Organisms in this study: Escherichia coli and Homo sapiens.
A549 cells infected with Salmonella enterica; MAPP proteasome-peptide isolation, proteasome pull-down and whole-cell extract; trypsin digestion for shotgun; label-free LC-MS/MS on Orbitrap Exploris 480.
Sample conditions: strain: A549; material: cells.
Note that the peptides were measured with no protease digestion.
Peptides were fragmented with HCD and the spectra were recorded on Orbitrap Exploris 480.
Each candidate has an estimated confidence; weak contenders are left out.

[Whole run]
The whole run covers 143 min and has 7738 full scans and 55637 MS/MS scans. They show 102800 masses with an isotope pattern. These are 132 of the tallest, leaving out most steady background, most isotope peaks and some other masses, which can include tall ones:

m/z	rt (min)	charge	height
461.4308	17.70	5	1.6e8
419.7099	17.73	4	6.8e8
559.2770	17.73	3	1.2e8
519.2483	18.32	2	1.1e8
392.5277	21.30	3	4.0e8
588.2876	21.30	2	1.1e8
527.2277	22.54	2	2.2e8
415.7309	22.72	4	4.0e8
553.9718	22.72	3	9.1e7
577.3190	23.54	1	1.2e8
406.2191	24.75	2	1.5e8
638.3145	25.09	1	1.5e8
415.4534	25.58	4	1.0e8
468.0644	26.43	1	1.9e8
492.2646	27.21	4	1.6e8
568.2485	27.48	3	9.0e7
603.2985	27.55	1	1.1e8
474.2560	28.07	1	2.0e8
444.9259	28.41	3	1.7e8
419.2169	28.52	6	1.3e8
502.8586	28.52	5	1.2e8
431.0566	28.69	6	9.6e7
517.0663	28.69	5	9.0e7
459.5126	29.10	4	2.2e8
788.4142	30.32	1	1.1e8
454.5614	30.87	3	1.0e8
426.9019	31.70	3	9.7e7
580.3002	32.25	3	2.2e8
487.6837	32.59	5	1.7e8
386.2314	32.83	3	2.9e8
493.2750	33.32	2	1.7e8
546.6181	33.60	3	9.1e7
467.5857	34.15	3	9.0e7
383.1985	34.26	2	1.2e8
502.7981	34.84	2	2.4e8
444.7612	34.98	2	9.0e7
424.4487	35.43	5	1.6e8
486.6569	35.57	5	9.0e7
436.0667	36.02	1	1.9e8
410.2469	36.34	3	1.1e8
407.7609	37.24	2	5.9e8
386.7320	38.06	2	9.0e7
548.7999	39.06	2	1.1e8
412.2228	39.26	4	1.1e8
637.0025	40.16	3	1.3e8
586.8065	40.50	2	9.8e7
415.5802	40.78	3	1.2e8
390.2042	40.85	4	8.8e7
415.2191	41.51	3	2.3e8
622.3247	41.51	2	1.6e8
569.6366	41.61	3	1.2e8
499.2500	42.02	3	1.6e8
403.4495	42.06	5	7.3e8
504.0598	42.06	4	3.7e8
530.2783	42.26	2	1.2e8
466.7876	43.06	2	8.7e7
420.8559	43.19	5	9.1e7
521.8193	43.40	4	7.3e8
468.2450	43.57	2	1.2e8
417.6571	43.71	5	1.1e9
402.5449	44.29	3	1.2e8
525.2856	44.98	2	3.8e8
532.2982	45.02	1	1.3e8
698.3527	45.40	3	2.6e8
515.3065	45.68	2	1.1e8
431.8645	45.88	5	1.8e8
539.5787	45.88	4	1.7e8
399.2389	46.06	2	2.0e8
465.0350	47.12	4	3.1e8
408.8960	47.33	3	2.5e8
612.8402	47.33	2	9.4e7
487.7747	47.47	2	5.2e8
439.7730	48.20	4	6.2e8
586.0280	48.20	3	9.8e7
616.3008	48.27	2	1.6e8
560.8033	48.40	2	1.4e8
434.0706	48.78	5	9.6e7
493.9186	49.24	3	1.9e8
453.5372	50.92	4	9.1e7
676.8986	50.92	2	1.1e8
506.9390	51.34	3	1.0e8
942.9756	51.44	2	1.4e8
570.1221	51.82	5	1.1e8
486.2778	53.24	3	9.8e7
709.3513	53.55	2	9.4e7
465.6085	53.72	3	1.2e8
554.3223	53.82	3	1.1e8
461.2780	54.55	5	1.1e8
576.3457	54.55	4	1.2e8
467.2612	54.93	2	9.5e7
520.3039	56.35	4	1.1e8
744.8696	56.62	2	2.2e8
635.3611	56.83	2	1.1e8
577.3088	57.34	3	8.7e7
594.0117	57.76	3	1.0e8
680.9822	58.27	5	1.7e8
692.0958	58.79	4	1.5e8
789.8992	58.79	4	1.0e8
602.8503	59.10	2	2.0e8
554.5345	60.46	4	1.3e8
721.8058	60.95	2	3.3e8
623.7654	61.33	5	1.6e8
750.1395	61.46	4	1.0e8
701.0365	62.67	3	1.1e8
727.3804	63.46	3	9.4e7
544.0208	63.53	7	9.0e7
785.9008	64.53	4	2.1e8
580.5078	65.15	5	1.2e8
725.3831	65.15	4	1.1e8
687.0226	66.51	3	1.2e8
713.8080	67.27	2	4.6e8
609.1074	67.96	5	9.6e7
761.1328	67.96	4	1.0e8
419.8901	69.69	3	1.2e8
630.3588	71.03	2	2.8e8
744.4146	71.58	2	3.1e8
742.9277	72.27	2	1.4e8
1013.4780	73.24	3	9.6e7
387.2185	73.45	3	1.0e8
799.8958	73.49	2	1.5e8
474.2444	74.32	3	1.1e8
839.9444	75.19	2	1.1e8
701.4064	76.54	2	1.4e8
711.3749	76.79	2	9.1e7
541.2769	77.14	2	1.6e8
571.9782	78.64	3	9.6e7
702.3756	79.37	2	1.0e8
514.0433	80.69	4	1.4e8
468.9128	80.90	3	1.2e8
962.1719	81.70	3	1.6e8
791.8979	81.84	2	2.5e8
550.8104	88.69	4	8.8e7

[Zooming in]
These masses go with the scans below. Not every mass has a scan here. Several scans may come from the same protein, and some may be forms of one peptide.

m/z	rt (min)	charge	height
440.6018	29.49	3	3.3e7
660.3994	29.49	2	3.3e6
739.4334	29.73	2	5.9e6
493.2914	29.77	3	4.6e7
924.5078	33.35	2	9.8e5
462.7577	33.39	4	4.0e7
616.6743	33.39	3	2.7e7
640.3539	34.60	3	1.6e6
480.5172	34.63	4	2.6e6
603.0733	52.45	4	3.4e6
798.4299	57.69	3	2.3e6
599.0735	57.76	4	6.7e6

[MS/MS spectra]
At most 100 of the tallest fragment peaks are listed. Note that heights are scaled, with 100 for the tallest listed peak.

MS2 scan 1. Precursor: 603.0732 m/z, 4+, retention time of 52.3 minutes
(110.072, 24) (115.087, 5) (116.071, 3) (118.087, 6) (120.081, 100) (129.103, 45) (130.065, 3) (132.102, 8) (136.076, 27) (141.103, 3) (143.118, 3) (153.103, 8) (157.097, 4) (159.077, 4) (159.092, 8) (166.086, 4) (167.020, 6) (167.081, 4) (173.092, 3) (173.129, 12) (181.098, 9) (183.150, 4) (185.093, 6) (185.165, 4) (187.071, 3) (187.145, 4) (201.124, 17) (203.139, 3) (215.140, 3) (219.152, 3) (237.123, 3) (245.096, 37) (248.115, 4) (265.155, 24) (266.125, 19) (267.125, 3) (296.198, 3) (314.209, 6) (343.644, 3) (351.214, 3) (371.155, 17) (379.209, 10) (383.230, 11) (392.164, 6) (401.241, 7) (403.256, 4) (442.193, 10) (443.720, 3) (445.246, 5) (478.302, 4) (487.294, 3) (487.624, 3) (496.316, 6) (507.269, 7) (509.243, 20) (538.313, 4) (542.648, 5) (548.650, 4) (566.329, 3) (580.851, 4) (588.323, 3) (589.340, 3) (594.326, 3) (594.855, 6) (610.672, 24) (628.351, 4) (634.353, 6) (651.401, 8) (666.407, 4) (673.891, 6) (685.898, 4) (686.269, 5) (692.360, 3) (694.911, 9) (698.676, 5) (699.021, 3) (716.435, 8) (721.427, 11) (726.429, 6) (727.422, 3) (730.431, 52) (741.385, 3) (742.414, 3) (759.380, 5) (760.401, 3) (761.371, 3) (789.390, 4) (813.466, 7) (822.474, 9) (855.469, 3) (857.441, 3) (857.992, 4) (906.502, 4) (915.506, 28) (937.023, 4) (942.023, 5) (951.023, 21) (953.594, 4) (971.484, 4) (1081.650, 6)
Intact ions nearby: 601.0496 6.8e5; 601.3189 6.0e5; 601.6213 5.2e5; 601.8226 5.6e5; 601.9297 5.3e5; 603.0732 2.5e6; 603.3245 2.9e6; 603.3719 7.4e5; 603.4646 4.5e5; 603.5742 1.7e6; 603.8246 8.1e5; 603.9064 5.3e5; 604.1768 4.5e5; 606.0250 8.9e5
Candidates:
- GAHLQGGAKRVIISAPSADAPM[+15.9949]FV (confidence 99%)
Fragment assignments:
* 120.081 = Imm-F
* 730.431 = b15 2+
* 245.096 = int PM[+15.9949]
* 915.506 = b19 2+
* 265.155 = y2
* 110.072 = Imm-H
* 610.672 = b19 3+
* 951.023 = b20 2+
* 509.243 = y4
* 266.125 = b3
* 201.124 = int IS
* 371.155 = int PSAD
* 173.129 = int IS-CO
* 721.427 = b15-H2O 2+
* 442.193 = int PSADA
* 379.209 = b4
* 694.911 = b14 2+
* 822.474 = b17 2+
* 651.401 = b13 2+
* 507.269 = b5
* 813.466 = b17-H2O 2+
* 594.855 = b12 2+
* 314.209 = int IIS
* 185.093 = int PS
* 634.353 = b20 3+
* 118.087 = y1
* 392.164 = int PM[+15.9949]F
* 942.023 = b20-H2O 2+
* 445.246 = y4-CH4SO
* 857.992 = b18 2+
* 248.115 = b3-H2O
* 548.650 = b17 3+
* 906.502 = b19-H2O 2+
* 167.081 = int PS-H2O
* 157.097 = int PS-CO
* 159.077 = int SA
* 538.313 = b11 2+
* 296.198 = int IIS-H2O
* 487.624 = b15 3+ isotope
* 487.294 = b15 3+
* 351.214 = a4
* 187.071 = int AD

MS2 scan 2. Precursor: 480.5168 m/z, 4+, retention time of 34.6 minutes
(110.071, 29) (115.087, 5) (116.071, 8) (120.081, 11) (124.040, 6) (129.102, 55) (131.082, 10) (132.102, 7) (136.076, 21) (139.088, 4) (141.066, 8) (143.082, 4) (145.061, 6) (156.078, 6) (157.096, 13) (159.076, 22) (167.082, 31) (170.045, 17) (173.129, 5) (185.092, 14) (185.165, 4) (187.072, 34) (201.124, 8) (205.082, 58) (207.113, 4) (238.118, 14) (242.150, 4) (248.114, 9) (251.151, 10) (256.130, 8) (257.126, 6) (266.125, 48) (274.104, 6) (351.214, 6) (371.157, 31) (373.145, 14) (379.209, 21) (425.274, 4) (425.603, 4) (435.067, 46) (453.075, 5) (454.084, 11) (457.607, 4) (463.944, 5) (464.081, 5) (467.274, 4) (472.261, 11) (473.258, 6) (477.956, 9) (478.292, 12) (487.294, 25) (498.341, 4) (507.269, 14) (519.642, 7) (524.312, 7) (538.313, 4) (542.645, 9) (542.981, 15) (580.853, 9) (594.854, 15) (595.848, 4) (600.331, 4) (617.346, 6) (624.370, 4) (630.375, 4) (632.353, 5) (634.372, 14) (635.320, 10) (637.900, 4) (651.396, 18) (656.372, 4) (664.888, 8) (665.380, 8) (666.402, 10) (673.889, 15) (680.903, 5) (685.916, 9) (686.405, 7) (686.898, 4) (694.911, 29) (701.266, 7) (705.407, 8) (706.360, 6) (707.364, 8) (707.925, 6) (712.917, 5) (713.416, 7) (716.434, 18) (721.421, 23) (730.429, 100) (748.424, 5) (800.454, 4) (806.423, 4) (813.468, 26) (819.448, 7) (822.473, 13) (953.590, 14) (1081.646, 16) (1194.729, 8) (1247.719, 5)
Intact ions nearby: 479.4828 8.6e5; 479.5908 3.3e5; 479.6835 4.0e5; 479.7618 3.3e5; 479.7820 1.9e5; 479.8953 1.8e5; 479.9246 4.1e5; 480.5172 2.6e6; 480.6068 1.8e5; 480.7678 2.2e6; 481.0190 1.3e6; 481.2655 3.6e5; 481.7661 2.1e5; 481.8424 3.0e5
Against scan 1, the neutral mass is about 490.23 Da lighter. The peaks in common include scan 1's b5, b11 2+, b12 2+, b13 2+, b14 2+, b15 2+, b15 3+ and b17 2+.
Candidates:
- GAHLQGGAKRVIISAPSADA (confidence 99%)
Fragment assignments:
* 730.429 = b15 2+
* 205.082 = y2
* 266.125 = b3
* 187.072 = y2-H2O
* 371.157 = int PSAD
* 694.911 = b14 2+
* 110.071 = Imm-H
* 813.468 = b17-H2O 2+
* 487.294 = b15 3+
* 721.421 = b15-H2O 2+
* 379.209 = b4
* 651.396 = b13 2+
* 594.854 = b12 2+
* 507.269 = b5
* 238.118 = int SAP-H2O
* 822.473 = b17 2+
* 248.114 = b3-H2O
* 685.916 = b14-H2O 2+
* 256.130 = int SAP
* 519.642 = b16 3+
* 686.405 = b14-NH3 2+
* 351.214 = a4
* 274.104 = int SAD
* 538.313 = b11 2+

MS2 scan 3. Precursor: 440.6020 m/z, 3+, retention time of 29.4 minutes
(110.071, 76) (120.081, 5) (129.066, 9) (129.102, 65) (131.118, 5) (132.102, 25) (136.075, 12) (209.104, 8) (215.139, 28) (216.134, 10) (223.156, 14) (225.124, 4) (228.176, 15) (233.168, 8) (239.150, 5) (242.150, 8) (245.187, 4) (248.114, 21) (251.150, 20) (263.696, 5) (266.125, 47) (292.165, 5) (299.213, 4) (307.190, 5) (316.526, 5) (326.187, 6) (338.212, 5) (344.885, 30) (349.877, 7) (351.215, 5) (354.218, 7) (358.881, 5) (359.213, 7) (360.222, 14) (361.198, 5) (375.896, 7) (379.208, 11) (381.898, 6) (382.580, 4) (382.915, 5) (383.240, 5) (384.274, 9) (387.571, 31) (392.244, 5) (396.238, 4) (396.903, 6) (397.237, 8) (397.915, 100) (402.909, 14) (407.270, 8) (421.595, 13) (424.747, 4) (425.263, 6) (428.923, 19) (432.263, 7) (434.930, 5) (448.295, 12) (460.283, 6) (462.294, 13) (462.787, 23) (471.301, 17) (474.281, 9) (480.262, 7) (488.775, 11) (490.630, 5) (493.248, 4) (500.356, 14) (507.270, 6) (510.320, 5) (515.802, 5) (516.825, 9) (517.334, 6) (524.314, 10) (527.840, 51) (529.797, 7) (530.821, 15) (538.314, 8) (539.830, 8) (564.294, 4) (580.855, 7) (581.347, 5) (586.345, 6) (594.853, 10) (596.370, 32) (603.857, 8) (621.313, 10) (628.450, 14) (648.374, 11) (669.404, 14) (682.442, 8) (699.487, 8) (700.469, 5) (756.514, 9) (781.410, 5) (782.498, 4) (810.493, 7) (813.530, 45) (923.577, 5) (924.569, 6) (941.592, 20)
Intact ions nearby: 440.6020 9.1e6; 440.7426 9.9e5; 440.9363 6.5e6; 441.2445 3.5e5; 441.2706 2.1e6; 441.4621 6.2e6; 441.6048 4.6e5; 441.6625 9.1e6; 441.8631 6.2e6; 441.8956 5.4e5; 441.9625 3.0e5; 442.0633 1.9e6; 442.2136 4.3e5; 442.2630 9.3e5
Against scan 2, this peptide measures about 599.25 Da lighter. Shared peaks include scan 2's b3, b4, b5, b11 2+ and b12 2+.
Candidates:
- GAHLQGGAKRVII (confidence 99%)
Fragment assignments:
* 397.915 = y11 3+
* 110.071 = Imm-H
* 527.840 = y10 2+
* 266.125 = b3
* 813.530 = y8
* 596.370 = y11 2+
* 132.102 = y1
* 462.787 = y9-NH3 2+
* 248.114 = b3-H2O
* 251.150 = int HL
* 941.592 = y9
* 471.301 = y9 2+
* 628.450 = y5
* 223.156 = int HL-CO
* 500.356 = y4
* 421.595 = y12 3+
* 488.775 = b10 2+
* 379.208 = b4
* 594.853 = b12 2+
* 621.313 = b7
* 384.274 = int KRV
* 129.066 = b2
* 756.514 = y7
* 538.314 = b11 2+
* 407.270 = y8 2+
* 699.487 = y6
* 242.150 = int LQ
* 209.104 = int AH
* 480.262 = b10-NH3 2+
* 529.797 = b11-NH3 2+
* 586.345 = b12-NH3 2+
* 507.270 = b5
* 924.569 = y9-NH3
* 351.215 = a4
* 361.198 = b4-H2O
* 434.930 = parent-NH3 3+
* 245.187 = y2
* 564.294 = b6

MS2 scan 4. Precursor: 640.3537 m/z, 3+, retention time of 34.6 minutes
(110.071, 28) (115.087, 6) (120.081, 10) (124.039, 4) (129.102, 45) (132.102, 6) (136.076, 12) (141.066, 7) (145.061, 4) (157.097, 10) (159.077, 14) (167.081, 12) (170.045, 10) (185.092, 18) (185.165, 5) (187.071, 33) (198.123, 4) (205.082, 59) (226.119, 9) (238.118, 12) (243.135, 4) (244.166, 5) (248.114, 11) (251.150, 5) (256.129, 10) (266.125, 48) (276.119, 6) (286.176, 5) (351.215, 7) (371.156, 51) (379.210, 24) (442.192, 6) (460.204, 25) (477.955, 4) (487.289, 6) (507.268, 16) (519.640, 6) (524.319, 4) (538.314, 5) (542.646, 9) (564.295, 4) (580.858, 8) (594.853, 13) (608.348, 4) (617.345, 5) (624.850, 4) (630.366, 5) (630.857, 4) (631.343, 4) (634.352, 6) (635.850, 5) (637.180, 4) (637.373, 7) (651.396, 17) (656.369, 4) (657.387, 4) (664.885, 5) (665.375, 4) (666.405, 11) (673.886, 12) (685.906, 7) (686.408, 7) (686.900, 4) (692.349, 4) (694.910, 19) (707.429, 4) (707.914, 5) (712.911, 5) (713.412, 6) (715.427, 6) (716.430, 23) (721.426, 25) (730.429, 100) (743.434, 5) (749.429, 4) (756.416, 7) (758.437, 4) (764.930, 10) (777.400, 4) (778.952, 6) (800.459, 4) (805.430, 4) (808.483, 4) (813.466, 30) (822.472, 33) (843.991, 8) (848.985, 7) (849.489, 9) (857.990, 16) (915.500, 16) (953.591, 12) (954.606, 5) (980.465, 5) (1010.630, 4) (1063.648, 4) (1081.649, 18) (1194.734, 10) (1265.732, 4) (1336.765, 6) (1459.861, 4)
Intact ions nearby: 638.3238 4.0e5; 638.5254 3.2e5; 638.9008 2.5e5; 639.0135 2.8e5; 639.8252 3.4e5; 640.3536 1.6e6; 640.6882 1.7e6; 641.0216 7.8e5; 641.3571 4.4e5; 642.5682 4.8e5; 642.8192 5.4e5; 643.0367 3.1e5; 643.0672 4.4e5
The same neutral mass as scan 2, at another charge and at about the same time. The peaks in common include that scan's b5, b11 2+, b12 2+, b13 2+, b14 2+, b15 2+, b17 2+ and y2.
Candidates:
- GAHLQGGAKRVIISAPSADA (confidence 99%)
Fragment assignments:
* 730.429 = b15 2+
* 205.082 = y2
* 371.156 = int PSAD
* 266.125 = b3
* 187.071 = y2-H2O
* 822.472 = b17 2+
* 813.466 = b17-H2O 2+
* 110.071 = Imm-H
* 460.204 = y5
* 721.426 = b15-H2O 2+
* 379.210 = b4
* 694.910 = b14 2+
* 185.092 = int PS
* 651.396 = b13 2+
* 915.500 = b19 2+
* 507.268 = b5
* 857.990 = b18 2+
* 159.077 = int SA
* 594.853 = b12 2+
* 167.081 = int PS-H2O
* 238.118 = int SAP-H2O
* 248.114 = b3-H2O
* 256.129 = int SAP
* 157.097 = int PS-CO
* 849.489 = b18-H2O 2+ isotope
* 686.408 = b14-H2O 2+ isotope
* 848.985 = b18-H2O 2+
* 141.066 = int SA-H2O
* 351.215 = a4
* 685.906 = b14-H2O 2+
* 442.192 = y5-H2O
* 778.952 = b16 2+
* 634.352 = parent-H2O 3+
* 276.119 = y3
* 251.150 = int HL
* 538.314 = b11 2+
* 692.349 = b8
* 564.295 = b6
* 1459.861 = b15

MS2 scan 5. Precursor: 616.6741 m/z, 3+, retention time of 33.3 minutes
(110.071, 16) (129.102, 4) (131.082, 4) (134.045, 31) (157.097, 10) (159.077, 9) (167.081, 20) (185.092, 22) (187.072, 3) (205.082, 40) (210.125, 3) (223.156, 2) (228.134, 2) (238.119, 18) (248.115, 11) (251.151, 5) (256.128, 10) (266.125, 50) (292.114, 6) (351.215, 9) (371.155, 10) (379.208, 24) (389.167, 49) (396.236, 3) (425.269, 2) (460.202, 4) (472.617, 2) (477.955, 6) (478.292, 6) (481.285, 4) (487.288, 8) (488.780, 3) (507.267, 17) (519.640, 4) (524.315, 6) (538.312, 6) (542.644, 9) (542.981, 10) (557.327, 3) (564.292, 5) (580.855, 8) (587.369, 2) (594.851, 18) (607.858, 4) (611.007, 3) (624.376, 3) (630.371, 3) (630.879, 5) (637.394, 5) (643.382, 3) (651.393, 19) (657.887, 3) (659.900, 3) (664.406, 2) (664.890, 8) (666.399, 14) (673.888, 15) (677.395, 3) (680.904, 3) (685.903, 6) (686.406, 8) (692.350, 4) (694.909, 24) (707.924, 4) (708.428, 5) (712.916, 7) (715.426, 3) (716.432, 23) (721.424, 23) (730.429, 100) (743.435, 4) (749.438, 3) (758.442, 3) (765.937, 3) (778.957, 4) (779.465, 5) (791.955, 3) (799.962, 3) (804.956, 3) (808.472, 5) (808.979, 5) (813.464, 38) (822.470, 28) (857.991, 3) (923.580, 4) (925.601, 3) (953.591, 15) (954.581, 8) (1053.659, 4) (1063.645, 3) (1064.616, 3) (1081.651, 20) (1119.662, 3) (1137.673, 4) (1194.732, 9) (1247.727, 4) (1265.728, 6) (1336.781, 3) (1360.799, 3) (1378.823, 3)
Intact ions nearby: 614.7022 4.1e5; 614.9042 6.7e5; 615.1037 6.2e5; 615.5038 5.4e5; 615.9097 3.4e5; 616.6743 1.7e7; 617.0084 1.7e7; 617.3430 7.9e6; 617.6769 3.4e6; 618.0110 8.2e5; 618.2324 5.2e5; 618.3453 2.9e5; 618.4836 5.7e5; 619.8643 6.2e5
Against scan 2, this peptide measures about 71.04 Da lighter. Shared peaks include that scan's b4, b5, b11 2+, b12 2+, b13 2+, b14 2+, b15 2+ and b17 2+. Shifted by that mass: that scan's y2 to 134.045 (y1 here).
Candidates:
- GAHLQGGAKRVIISAPSAD (confidence 99%)
Fragment assignments:
* 730.429 = b15 2+
* 266.125 = b3
* 389.167 = y4
* 205.082 = y2
* 813.464 = b17-H2O 2+
* 134.045 = y1
* 822.470 = b17 2+
* 379.208 = b4
* 694.909 = b14 2+
* 721.424 = b15-H2O 2+
* 185.092 = int PS
* 167.081 = int PS-H2O
* 651.393 = b13 2+
* 238.119 = int SAP-H2O
* 594.851 = b12 2+
* 507.267 = b5
* 110.071 = Imm-H
* 248.115 = b3-H2O
* 371.155 = y4-H2O
* 256.128 = int SAP
* 157.097 = int PS-CO
* 351.215 = a4
* 159.077 = int SA
* 686.406 = b14-H2O 2+ isotope
* 685.903 = b14-H2O 2+
* 538.312 = b11 2+
* 292.114 = y3
* 779.465 = b16 2+ isotope
* 251.151 = int HL
* 564.292 = b6
* 778.957 = b16 2+
* 131.082 = int SA-CO
* 692.350 = b8
* 460.202 = y5
* 488.780 = b10 2+
* 857.991 = b18 2+
* 791.955 = y16 2+
* 187.072 = y2-H2O
* 223.156 = int HL-CO

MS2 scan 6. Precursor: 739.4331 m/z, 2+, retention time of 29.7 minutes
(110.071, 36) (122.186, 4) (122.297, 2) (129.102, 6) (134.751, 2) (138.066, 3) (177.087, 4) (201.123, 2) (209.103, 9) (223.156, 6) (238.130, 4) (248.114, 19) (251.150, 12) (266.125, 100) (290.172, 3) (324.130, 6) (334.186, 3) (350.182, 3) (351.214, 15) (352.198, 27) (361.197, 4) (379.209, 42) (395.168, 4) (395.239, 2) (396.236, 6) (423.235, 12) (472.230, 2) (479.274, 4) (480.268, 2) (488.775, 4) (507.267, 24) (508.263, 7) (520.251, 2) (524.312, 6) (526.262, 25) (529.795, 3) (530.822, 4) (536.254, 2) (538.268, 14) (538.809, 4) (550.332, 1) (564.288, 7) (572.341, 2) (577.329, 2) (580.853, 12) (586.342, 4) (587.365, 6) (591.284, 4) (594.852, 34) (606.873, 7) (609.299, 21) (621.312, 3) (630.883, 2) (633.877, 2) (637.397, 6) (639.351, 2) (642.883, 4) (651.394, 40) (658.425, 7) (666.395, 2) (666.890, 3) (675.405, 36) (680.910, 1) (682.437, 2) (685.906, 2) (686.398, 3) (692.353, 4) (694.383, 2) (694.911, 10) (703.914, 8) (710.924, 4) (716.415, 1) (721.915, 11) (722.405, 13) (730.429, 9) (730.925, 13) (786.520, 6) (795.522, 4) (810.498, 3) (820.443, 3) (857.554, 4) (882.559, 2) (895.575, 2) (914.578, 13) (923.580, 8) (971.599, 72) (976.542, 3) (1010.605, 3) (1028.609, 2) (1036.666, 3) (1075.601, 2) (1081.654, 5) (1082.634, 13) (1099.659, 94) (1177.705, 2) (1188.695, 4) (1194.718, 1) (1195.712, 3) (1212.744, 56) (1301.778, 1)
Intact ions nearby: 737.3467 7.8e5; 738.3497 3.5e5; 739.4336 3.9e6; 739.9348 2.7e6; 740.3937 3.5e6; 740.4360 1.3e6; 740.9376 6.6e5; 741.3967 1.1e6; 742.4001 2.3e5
Relative to scan 3, this peptide measures about 158.07 Da heavier. Recurring here: scan 3's b3, b4, b5, b6, b7, b10 2+ and b12 2+. Moved by the same mass: scan 3's y1 to 290.172 (y3 here), y4 to 658.425 (y6 here), y5 to 786.520 (y7 here), y6 to 857.554 (y8 here), y7 to 914.578 (y9 here).
Candidates:
- GAHLQGGAKRVIISA (confidence 99%)
Fragment assignments:
* 266.125 = b3
* 1099.659 = y11
* 971.599 = y10
* 1212.744 = y12
* 379.209 = b4
* 651.394 = b13 2+
* 110.071 = Imm-H
* 675.405 = y13 2+
* 594.852 = b12 2+
* 507.267 = b5
* 248.114 = b3-H2O
* 351.214 = a4
* 914.578 = y9
* 1082.634 = y11-NH3
* 730.925 = parent-NH3 2+
* 251.150 = int HL
* 694.911 = b14 2+
* 730.429 = parent-H2O 2+
* 209.103 = int AH
* 606.873 = y12 2+
* 564.288 = b6
* 658.425 = y6
* 223.156 = int HL-CO
* 786.520 = y7
* 1081.654 = y11-H2O
* 710.924 = y14 2+
* 692.353 = b8
* 586.342 = b12-NH3 2+
* 238.130 = a3
* 177.087 = y2
* 642.883 = b13-NH3 2+
* 488.775 = b10 2+
* 479.274 = a5
* 1188.695 = b12
* 361.197 = b4-H2O
* 857.554 = y8
* 666.890 = y13-NH3 2+
* 529.795 = b11-NH3 2+
* 820.443 = b9
* 686.398 = b14-NH3 2+
* 621.312 = b7
* 976.542 = b10
* 1195.712 = y12-NH3
* 290.172 = y3
* 201.123 = int IS
* 685.906 = b14-H2O 2+
* 666.395 = y13-H2O 2+
* 1301.778 = b13
* 550.332 = y11 2+

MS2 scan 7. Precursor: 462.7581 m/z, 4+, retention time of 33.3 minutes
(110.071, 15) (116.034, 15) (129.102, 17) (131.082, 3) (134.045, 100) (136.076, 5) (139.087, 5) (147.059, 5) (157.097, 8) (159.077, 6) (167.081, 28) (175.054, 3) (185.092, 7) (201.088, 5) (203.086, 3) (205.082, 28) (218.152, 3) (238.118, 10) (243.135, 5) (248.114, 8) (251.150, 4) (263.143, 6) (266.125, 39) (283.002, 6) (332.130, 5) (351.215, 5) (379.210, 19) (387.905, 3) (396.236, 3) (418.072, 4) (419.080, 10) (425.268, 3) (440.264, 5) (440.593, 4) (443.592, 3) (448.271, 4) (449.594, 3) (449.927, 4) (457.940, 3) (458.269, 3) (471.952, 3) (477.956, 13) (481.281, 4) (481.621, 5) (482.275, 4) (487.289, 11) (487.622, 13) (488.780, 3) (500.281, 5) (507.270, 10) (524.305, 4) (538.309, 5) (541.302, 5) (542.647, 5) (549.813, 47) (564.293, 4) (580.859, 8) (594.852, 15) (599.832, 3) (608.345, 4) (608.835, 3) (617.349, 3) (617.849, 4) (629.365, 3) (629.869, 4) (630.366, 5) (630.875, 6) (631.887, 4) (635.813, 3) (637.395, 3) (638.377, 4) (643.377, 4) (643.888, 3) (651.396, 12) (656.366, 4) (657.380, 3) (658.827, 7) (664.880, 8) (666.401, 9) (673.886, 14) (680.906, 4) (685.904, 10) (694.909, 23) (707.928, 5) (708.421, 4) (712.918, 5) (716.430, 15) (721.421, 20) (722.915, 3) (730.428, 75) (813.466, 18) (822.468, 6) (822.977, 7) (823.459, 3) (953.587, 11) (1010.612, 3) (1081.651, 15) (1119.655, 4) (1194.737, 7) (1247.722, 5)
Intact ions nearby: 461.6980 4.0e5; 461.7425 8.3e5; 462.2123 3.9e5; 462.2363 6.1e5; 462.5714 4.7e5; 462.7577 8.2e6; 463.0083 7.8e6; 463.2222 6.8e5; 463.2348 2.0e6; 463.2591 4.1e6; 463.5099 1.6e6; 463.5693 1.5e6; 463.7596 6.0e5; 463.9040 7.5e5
Same neutral mass as scan 5, at another charge and at about the same time. Recurring here: scan 5's b11 2+, b12 2+, b13 2+, b14 2+, b15 2+, b17 2+, y1 and y2.
Candidates:
- GAHLQGGAKRVIISAPSAD (confidence 99%)
Fragment assignments:
* 134.045 = y1
* 730.428 = b15 2+
* 266.125 = b3
* 205.082 = y2
* 167.081 = int PS-H2O
* 694.909 = b14 2+
* 721.421 = b15-H2O 2+
* 379.210 = b4
* 813.466 = b17-H2O 2+
* 110.071 = Imm-H
* 116.034 = y1-H2O
* 594.852 = b12 2+
* 487.622 = b15 3+ isotope
* 651.396 = b13 2+
* 487.289 = b15 3+
* 685.904 = b14-H2O 2+
* 507.270 = b5
* 157.097 = int PS-CO
* 248.114 = b3-H2O
* 822.977 = b17 2+ isotope
* 185.092 = int PS
* 159.077 = int SA
* 822.468 = b17 2+
* 538.309 = b11 2+
* 351.215 = a4
* 564.293 = b6
* 251.150 = int HL
* 131.082 = int SA-CO
* 488.780 = b10 2+

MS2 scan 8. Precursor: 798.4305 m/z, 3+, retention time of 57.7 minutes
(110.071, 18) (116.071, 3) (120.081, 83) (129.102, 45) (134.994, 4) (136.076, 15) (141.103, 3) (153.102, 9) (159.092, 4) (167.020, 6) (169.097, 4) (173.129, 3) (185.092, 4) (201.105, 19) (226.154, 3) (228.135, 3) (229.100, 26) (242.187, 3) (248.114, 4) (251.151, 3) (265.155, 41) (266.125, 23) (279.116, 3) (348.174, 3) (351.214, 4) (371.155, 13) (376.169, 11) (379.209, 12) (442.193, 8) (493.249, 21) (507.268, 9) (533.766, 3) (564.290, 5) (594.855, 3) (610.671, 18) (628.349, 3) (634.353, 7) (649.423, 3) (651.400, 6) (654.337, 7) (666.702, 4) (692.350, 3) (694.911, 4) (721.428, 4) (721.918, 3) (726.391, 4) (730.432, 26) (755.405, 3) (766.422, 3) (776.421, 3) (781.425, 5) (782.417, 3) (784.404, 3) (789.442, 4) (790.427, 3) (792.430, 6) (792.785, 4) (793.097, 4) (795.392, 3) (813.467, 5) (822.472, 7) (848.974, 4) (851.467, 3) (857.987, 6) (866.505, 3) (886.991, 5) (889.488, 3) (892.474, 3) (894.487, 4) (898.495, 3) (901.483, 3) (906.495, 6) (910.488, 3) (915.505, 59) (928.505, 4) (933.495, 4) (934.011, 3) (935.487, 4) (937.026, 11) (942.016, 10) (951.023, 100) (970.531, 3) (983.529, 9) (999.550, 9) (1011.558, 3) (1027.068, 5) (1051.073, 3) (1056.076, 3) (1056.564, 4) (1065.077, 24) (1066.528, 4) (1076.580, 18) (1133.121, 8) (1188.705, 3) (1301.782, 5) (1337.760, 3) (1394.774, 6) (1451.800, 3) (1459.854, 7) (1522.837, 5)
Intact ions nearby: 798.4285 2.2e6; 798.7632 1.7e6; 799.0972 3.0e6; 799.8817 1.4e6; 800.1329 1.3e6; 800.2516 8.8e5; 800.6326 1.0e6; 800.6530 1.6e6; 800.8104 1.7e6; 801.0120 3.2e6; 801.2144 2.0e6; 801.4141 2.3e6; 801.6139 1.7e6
Against scan 1, the neutral mass is about 15.99 Da lighter. Recurring here: that scan's b13 2+, b14 2+, b15 2+, b17 2+, b18 2+, b19 2+, b20 2+ and y2. Shifted by that mass: scan 1's y4 to 493.249.
Candidates:
- GAHLQGGAKRVIISAPSADAPMFV (confidence 99%)
Fragment assignments:
* 951.023 = b20 2+
* 120.081 = Imm-F
* 915.505 = b19 2+
* 265.155 = y2
* 730.432 = b15 2+
* 229.100 = int PM
* 1065.077 = b22 2+
* 266.125 = b3
* 493.249 = y4
* 201.105 = int PM-CO
* 110.071 = Imm-H
* 371.155 = int PSAD
* 379.209 = b4
* 376.169 = int PMF
* 942.016 = b20-H2O 2+
* 999.550 = b21 2+
* 507.268 = b5
* 1133.121 = y22 2+
* 442.193 = int PSADA
* 822.472 = b17 2+
* 1459.854 = b15
* 906.495 = b19-H2O 2+
* 651.400 = b13 2+
* 857.987 = b18 2+
* 792.430 = parent-H2O 3+
* 813.467 = b17-H2O 2+
* 564.290 = b6
* 886.991 = y17 2+
* 1301.782 = b13
* 694.911 = b14 2+
* 169.097 = int AP
* 721.428 = b15-H2O 2+
* 185.092 = int PS
* 351.214 = a4
* 248.114 = b3-H2O
* 1056.564 = b22-NH3 2+
* 141.103 = int AP-CO
* 692.350 = b8
* 851.467 = y16 2+
* 721.918 = b15-NH3 2+
* 251.151 = int HL
* 279.116 = int MF
* 1188.705 = b12
* 594.855 = b12 2+

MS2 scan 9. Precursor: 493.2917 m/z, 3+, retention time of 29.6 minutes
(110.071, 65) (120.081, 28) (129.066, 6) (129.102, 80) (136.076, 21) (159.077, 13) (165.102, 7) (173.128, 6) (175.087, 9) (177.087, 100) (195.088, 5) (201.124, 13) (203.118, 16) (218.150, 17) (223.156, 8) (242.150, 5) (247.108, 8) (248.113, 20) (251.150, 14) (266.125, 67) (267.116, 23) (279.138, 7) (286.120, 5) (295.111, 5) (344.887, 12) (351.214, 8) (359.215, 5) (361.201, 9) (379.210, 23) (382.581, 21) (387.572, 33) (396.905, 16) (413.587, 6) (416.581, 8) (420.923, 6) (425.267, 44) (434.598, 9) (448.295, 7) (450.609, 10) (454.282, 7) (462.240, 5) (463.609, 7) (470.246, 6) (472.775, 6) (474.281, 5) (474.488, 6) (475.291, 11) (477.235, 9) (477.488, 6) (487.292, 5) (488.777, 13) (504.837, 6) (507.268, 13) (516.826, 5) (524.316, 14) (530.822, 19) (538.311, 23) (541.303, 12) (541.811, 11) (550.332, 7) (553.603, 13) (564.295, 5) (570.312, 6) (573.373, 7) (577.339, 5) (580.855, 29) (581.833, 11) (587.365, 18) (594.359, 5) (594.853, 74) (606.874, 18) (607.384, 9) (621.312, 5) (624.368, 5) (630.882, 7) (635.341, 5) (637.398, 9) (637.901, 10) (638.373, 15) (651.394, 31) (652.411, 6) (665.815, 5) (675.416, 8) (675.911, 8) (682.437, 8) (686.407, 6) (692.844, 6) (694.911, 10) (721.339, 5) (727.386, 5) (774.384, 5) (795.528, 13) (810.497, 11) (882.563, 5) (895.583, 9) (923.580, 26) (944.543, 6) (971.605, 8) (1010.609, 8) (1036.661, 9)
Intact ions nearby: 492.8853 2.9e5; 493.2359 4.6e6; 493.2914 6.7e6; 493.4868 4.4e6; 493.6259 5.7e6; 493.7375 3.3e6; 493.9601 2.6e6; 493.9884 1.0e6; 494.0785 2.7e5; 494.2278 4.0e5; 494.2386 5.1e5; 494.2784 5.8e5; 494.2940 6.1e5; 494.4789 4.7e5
Same neutral mass as scan 6, in a different charge state and at about the same time. Recurring here: that scan's b10 2+, b12 2+, b13 2+, b14 2+, y2, y10, y11 2+ and y12 2+.
Candidates:
- GAHLQGGAKRVIISA (confidence 99%)
Fragment assignments:
* 177.087 = y2
* 594.853 = b12 2+
* 266.125 = b3
* 110.071 = Imm-H
* 651.394 = b13 2+
* 379.210 = b4
* 538.311 = b11 2+
* 248.113 = b3-H2O
* 606.874 = y12 2+
* 488.777 = b10 2+
* 159.077 = y2-H2O
* 507.268 = b5
* 694.911 = b14 2+
* 450.609 = y13 3+
* 361.201 = b4-H2O
* 351.214 = a4
* 971.605 = y10
* 550.332 = y11 2+
* 129.066 = b2
* 621.312 = b7
* 564.295 = b6
* 487.292 = parent-H2O 3+

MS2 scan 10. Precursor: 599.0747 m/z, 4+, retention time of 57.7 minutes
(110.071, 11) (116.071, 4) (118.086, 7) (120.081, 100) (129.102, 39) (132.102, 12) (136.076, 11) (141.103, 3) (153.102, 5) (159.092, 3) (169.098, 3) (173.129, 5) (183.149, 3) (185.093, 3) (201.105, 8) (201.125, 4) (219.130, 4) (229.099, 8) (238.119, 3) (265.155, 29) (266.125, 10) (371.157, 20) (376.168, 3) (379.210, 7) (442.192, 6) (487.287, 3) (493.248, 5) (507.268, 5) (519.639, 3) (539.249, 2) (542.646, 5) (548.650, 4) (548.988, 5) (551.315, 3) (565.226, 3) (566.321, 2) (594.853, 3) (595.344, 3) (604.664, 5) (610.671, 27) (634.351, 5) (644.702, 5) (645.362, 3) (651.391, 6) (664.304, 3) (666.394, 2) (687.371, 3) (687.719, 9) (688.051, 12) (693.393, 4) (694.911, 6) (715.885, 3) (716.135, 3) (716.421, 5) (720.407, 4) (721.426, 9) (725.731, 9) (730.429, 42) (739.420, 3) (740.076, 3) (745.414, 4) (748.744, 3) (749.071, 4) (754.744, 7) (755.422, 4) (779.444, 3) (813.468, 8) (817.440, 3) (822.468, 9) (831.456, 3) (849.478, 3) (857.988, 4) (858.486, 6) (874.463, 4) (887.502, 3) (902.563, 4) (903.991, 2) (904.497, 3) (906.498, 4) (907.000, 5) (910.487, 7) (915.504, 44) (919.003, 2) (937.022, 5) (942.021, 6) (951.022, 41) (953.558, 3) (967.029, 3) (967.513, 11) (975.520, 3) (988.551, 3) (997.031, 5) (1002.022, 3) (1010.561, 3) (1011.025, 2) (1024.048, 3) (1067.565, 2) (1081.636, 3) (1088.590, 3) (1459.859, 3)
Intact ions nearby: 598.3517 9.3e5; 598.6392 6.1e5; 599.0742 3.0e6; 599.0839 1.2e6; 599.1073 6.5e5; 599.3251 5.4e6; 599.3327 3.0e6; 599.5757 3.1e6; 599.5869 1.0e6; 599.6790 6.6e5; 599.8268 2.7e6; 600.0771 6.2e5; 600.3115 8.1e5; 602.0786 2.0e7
Same neutral mass as scan 8, at another charge and at about the same time. Shared peaks include scan 8's b15, b15 2+, b17 2+, b18 2+, b19 2+, b20 2+, y2 and y4.
Candidates:
- GAHLQGGAKRVIISAPSADAPMFV (confidence 99%)
Fragment assignments:
* 120.081 = Imm-F
* 915.504 = b19 2+
* 730.429 = b15 2+
* 951.022 = b20 2+
* 265.155 = y2
* 610.671 = b19 3+
* 371.157 = int PSAD
* 110.071 = Imm-H
* 266.125 = b3
* 822.468 = b17 2+
* 721.426 = b15-H2O 2+
* 229.099 = int PM
* 813.468 = b17-H2O 2+
* 201.105 = int PM-CO
* 118.086 = y1
* 379.210 = b4
* 442.192 = int PSADA
* 858.486 = b18 2+ isotope
* 694.911 = b14 2+
* 942.021 = b20-H2O 2+
* 651.391 = b13 2+
* 548.988 = b17 3+ isotope
* 493.248 = y4
* 634.351 = b20 3+
* 907.000 = b19-H2O 2+ isotope
* 507.268 = b5
* 173.129 = int IS-CO
* 548.650 = b17 3+
* 201.125 = int IS
* 857.988 = b18 2+
* 906.498 = b19-H2O 2+
* 185.093 = int PS
* 594.853 = b12 2+
* 487.287 = b15 3+
* 169.098 = int AP
* 1459.859 = b15
* 849.478 = b18-NH3 2+
* 519.639 = b16 3+
* 376.168 = int PMF
* 141.103 = int AP-CO
* 539.249 = int PSADAP

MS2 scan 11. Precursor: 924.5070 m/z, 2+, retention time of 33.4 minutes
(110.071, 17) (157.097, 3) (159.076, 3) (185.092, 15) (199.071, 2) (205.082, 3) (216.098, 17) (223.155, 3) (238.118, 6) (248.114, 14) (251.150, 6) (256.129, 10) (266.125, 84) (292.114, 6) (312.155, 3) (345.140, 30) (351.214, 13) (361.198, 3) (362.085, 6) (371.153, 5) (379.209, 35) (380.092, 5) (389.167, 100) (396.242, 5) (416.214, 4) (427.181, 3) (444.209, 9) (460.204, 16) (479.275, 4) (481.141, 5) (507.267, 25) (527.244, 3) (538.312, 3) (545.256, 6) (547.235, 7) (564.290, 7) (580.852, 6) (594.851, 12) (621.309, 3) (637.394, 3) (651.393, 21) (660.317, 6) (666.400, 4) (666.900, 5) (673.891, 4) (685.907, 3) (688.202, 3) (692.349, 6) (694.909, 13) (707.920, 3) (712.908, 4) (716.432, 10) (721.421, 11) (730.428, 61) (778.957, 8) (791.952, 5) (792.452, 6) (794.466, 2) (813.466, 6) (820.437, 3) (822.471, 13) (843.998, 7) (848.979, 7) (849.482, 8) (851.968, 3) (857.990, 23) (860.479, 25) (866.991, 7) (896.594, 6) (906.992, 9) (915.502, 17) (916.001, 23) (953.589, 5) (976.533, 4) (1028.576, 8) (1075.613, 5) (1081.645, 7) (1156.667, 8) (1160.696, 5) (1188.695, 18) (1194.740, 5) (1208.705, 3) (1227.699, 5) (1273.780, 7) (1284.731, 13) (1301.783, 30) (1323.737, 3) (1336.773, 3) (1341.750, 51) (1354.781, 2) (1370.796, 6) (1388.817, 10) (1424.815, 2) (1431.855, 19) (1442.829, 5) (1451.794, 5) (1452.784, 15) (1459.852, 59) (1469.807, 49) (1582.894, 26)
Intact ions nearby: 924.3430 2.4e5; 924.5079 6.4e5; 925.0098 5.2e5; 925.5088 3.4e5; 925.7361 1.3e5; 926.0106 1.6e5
The same neutral mass as scan 5, in a different charge state and at about the same time. Recurring here: scan 5's b16 2+, b17 2+, b18 2+, y2, y3, y4, y5 and y16 2+.
Candidates:
- GAHLQGGAKRVIISAPSAD (confidence 99%)
Fragment assignments:
* 389.167 = y4
* 266.125 = b3
* 730.428 = b15 2+
* 1459.852 = b15
* 1341.750 = y14
* 1469.807 = y15
* 379.209 = b4
* 1301.783 = b13
* 1582.894 = y16
* 507.267 = b5
* 860.479 = y17 2+
* 916.001 = parent-NH3 2+
* 857.990 = b18 2+
* 651.393 = b13 2+
* 1431.855 = a15
* 1188.695 = b12
* 110.071 = Imm-H
* 915.502 = parent-H2O 2+
* 460.204 = y5
* 1452.784 = y15-NH3
* 185.092 = int PS
* 248.114 = b3-H2O
* 1284.731 = y13
* 694.909 = b14 2+
* 351.214 = a4
* 822.471 = b17 2+
* 594.851 = b12 2+
* 721.421 = b15-H2O 2+
* 256.129 = int SAP
* 1388.817 = b14
* 849.482 = b18-NH3 2+
* 778.957 = b16 2+
* 1028.576 = y10
* 1156.667 = y11
* 848.979 = b18-H2O 2+
* 564.290 = b6
* 547.235 = y6
* 1273.780 = a13
* 792.452 = a9
* 1370.796 = b14-H2O
* 692.349 = b8
* 238.118 = int SAP-H2O
* 251.150 = int HL
* 292.114 = y3
* 660.317 = y7
* 813.466 = b17-H2O 2+
* 791.952 = y16 2+
* 1227.699 = y12
* 1451.794 = y15-H2O
* 1075.613 = b11
* 1442.829 = b15-NH3
* 1160.696 = a12
* 371.153 = y4-H2O
* 976.533 = b10
* 479.275 = a5
* 820.437 = b9
* 157.097 = int PS-CO
* 205.082 = y2
* 538.312 = b11 2+
* 621.309 = b7
* 223.155 = int HL-CO
* 851.968 = y17-NH3 2+
* 159.076 = int SA
* 685.907 = b14-H2O 2+
* 361.198 = b4-H2O
* 1323.737 = y14-H2O

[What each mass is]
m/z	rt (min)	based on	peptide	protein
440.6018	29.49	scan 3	GAHLQGGAKRVII	GAPDH
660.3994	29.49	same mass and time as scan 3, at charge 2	GAHLQGGAKRVII	GAPDH
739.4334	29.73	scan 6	GAHLQGGAKRVIISA	GAPDH
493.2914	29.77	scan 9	GAHLQGGAKRVIISA	GAPDH
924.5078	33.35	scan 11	GAHLQGGAKRVIISAPSAD	GAPDH
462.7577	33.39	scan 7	GAHLQGGAKRVIISAPSAD	GAPDH
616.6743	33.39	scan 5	GAHLQGGAKRVIISAPSAD	GAPDH
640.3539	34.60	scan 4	GAHLQGGAKRVIISAPSADA	GAPDH
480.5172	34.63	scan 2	GAHLQGGAKRVIISAPSADA	GAPDH
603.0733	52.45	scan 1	GAHLQGGAKRVIISAPSADAPM[+15.9949]FV	GAPDH
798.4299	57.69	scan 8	GAHLQGGAKRVIISAPSADAPMFV	GAPDH
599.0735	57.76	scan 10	GAHLQGGAKRVIISAPSADAPMFV	GAPDH

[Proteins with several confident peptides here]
- Scans 1, 2, 3, 4, 5, 6, 7, 8, 9, 10 and 11: 5 peptides of Glyceraldehyde-3-phosphate dehydrogenase (GAPDH, P04406). These scans cover residues 109-132 of its 335 residues.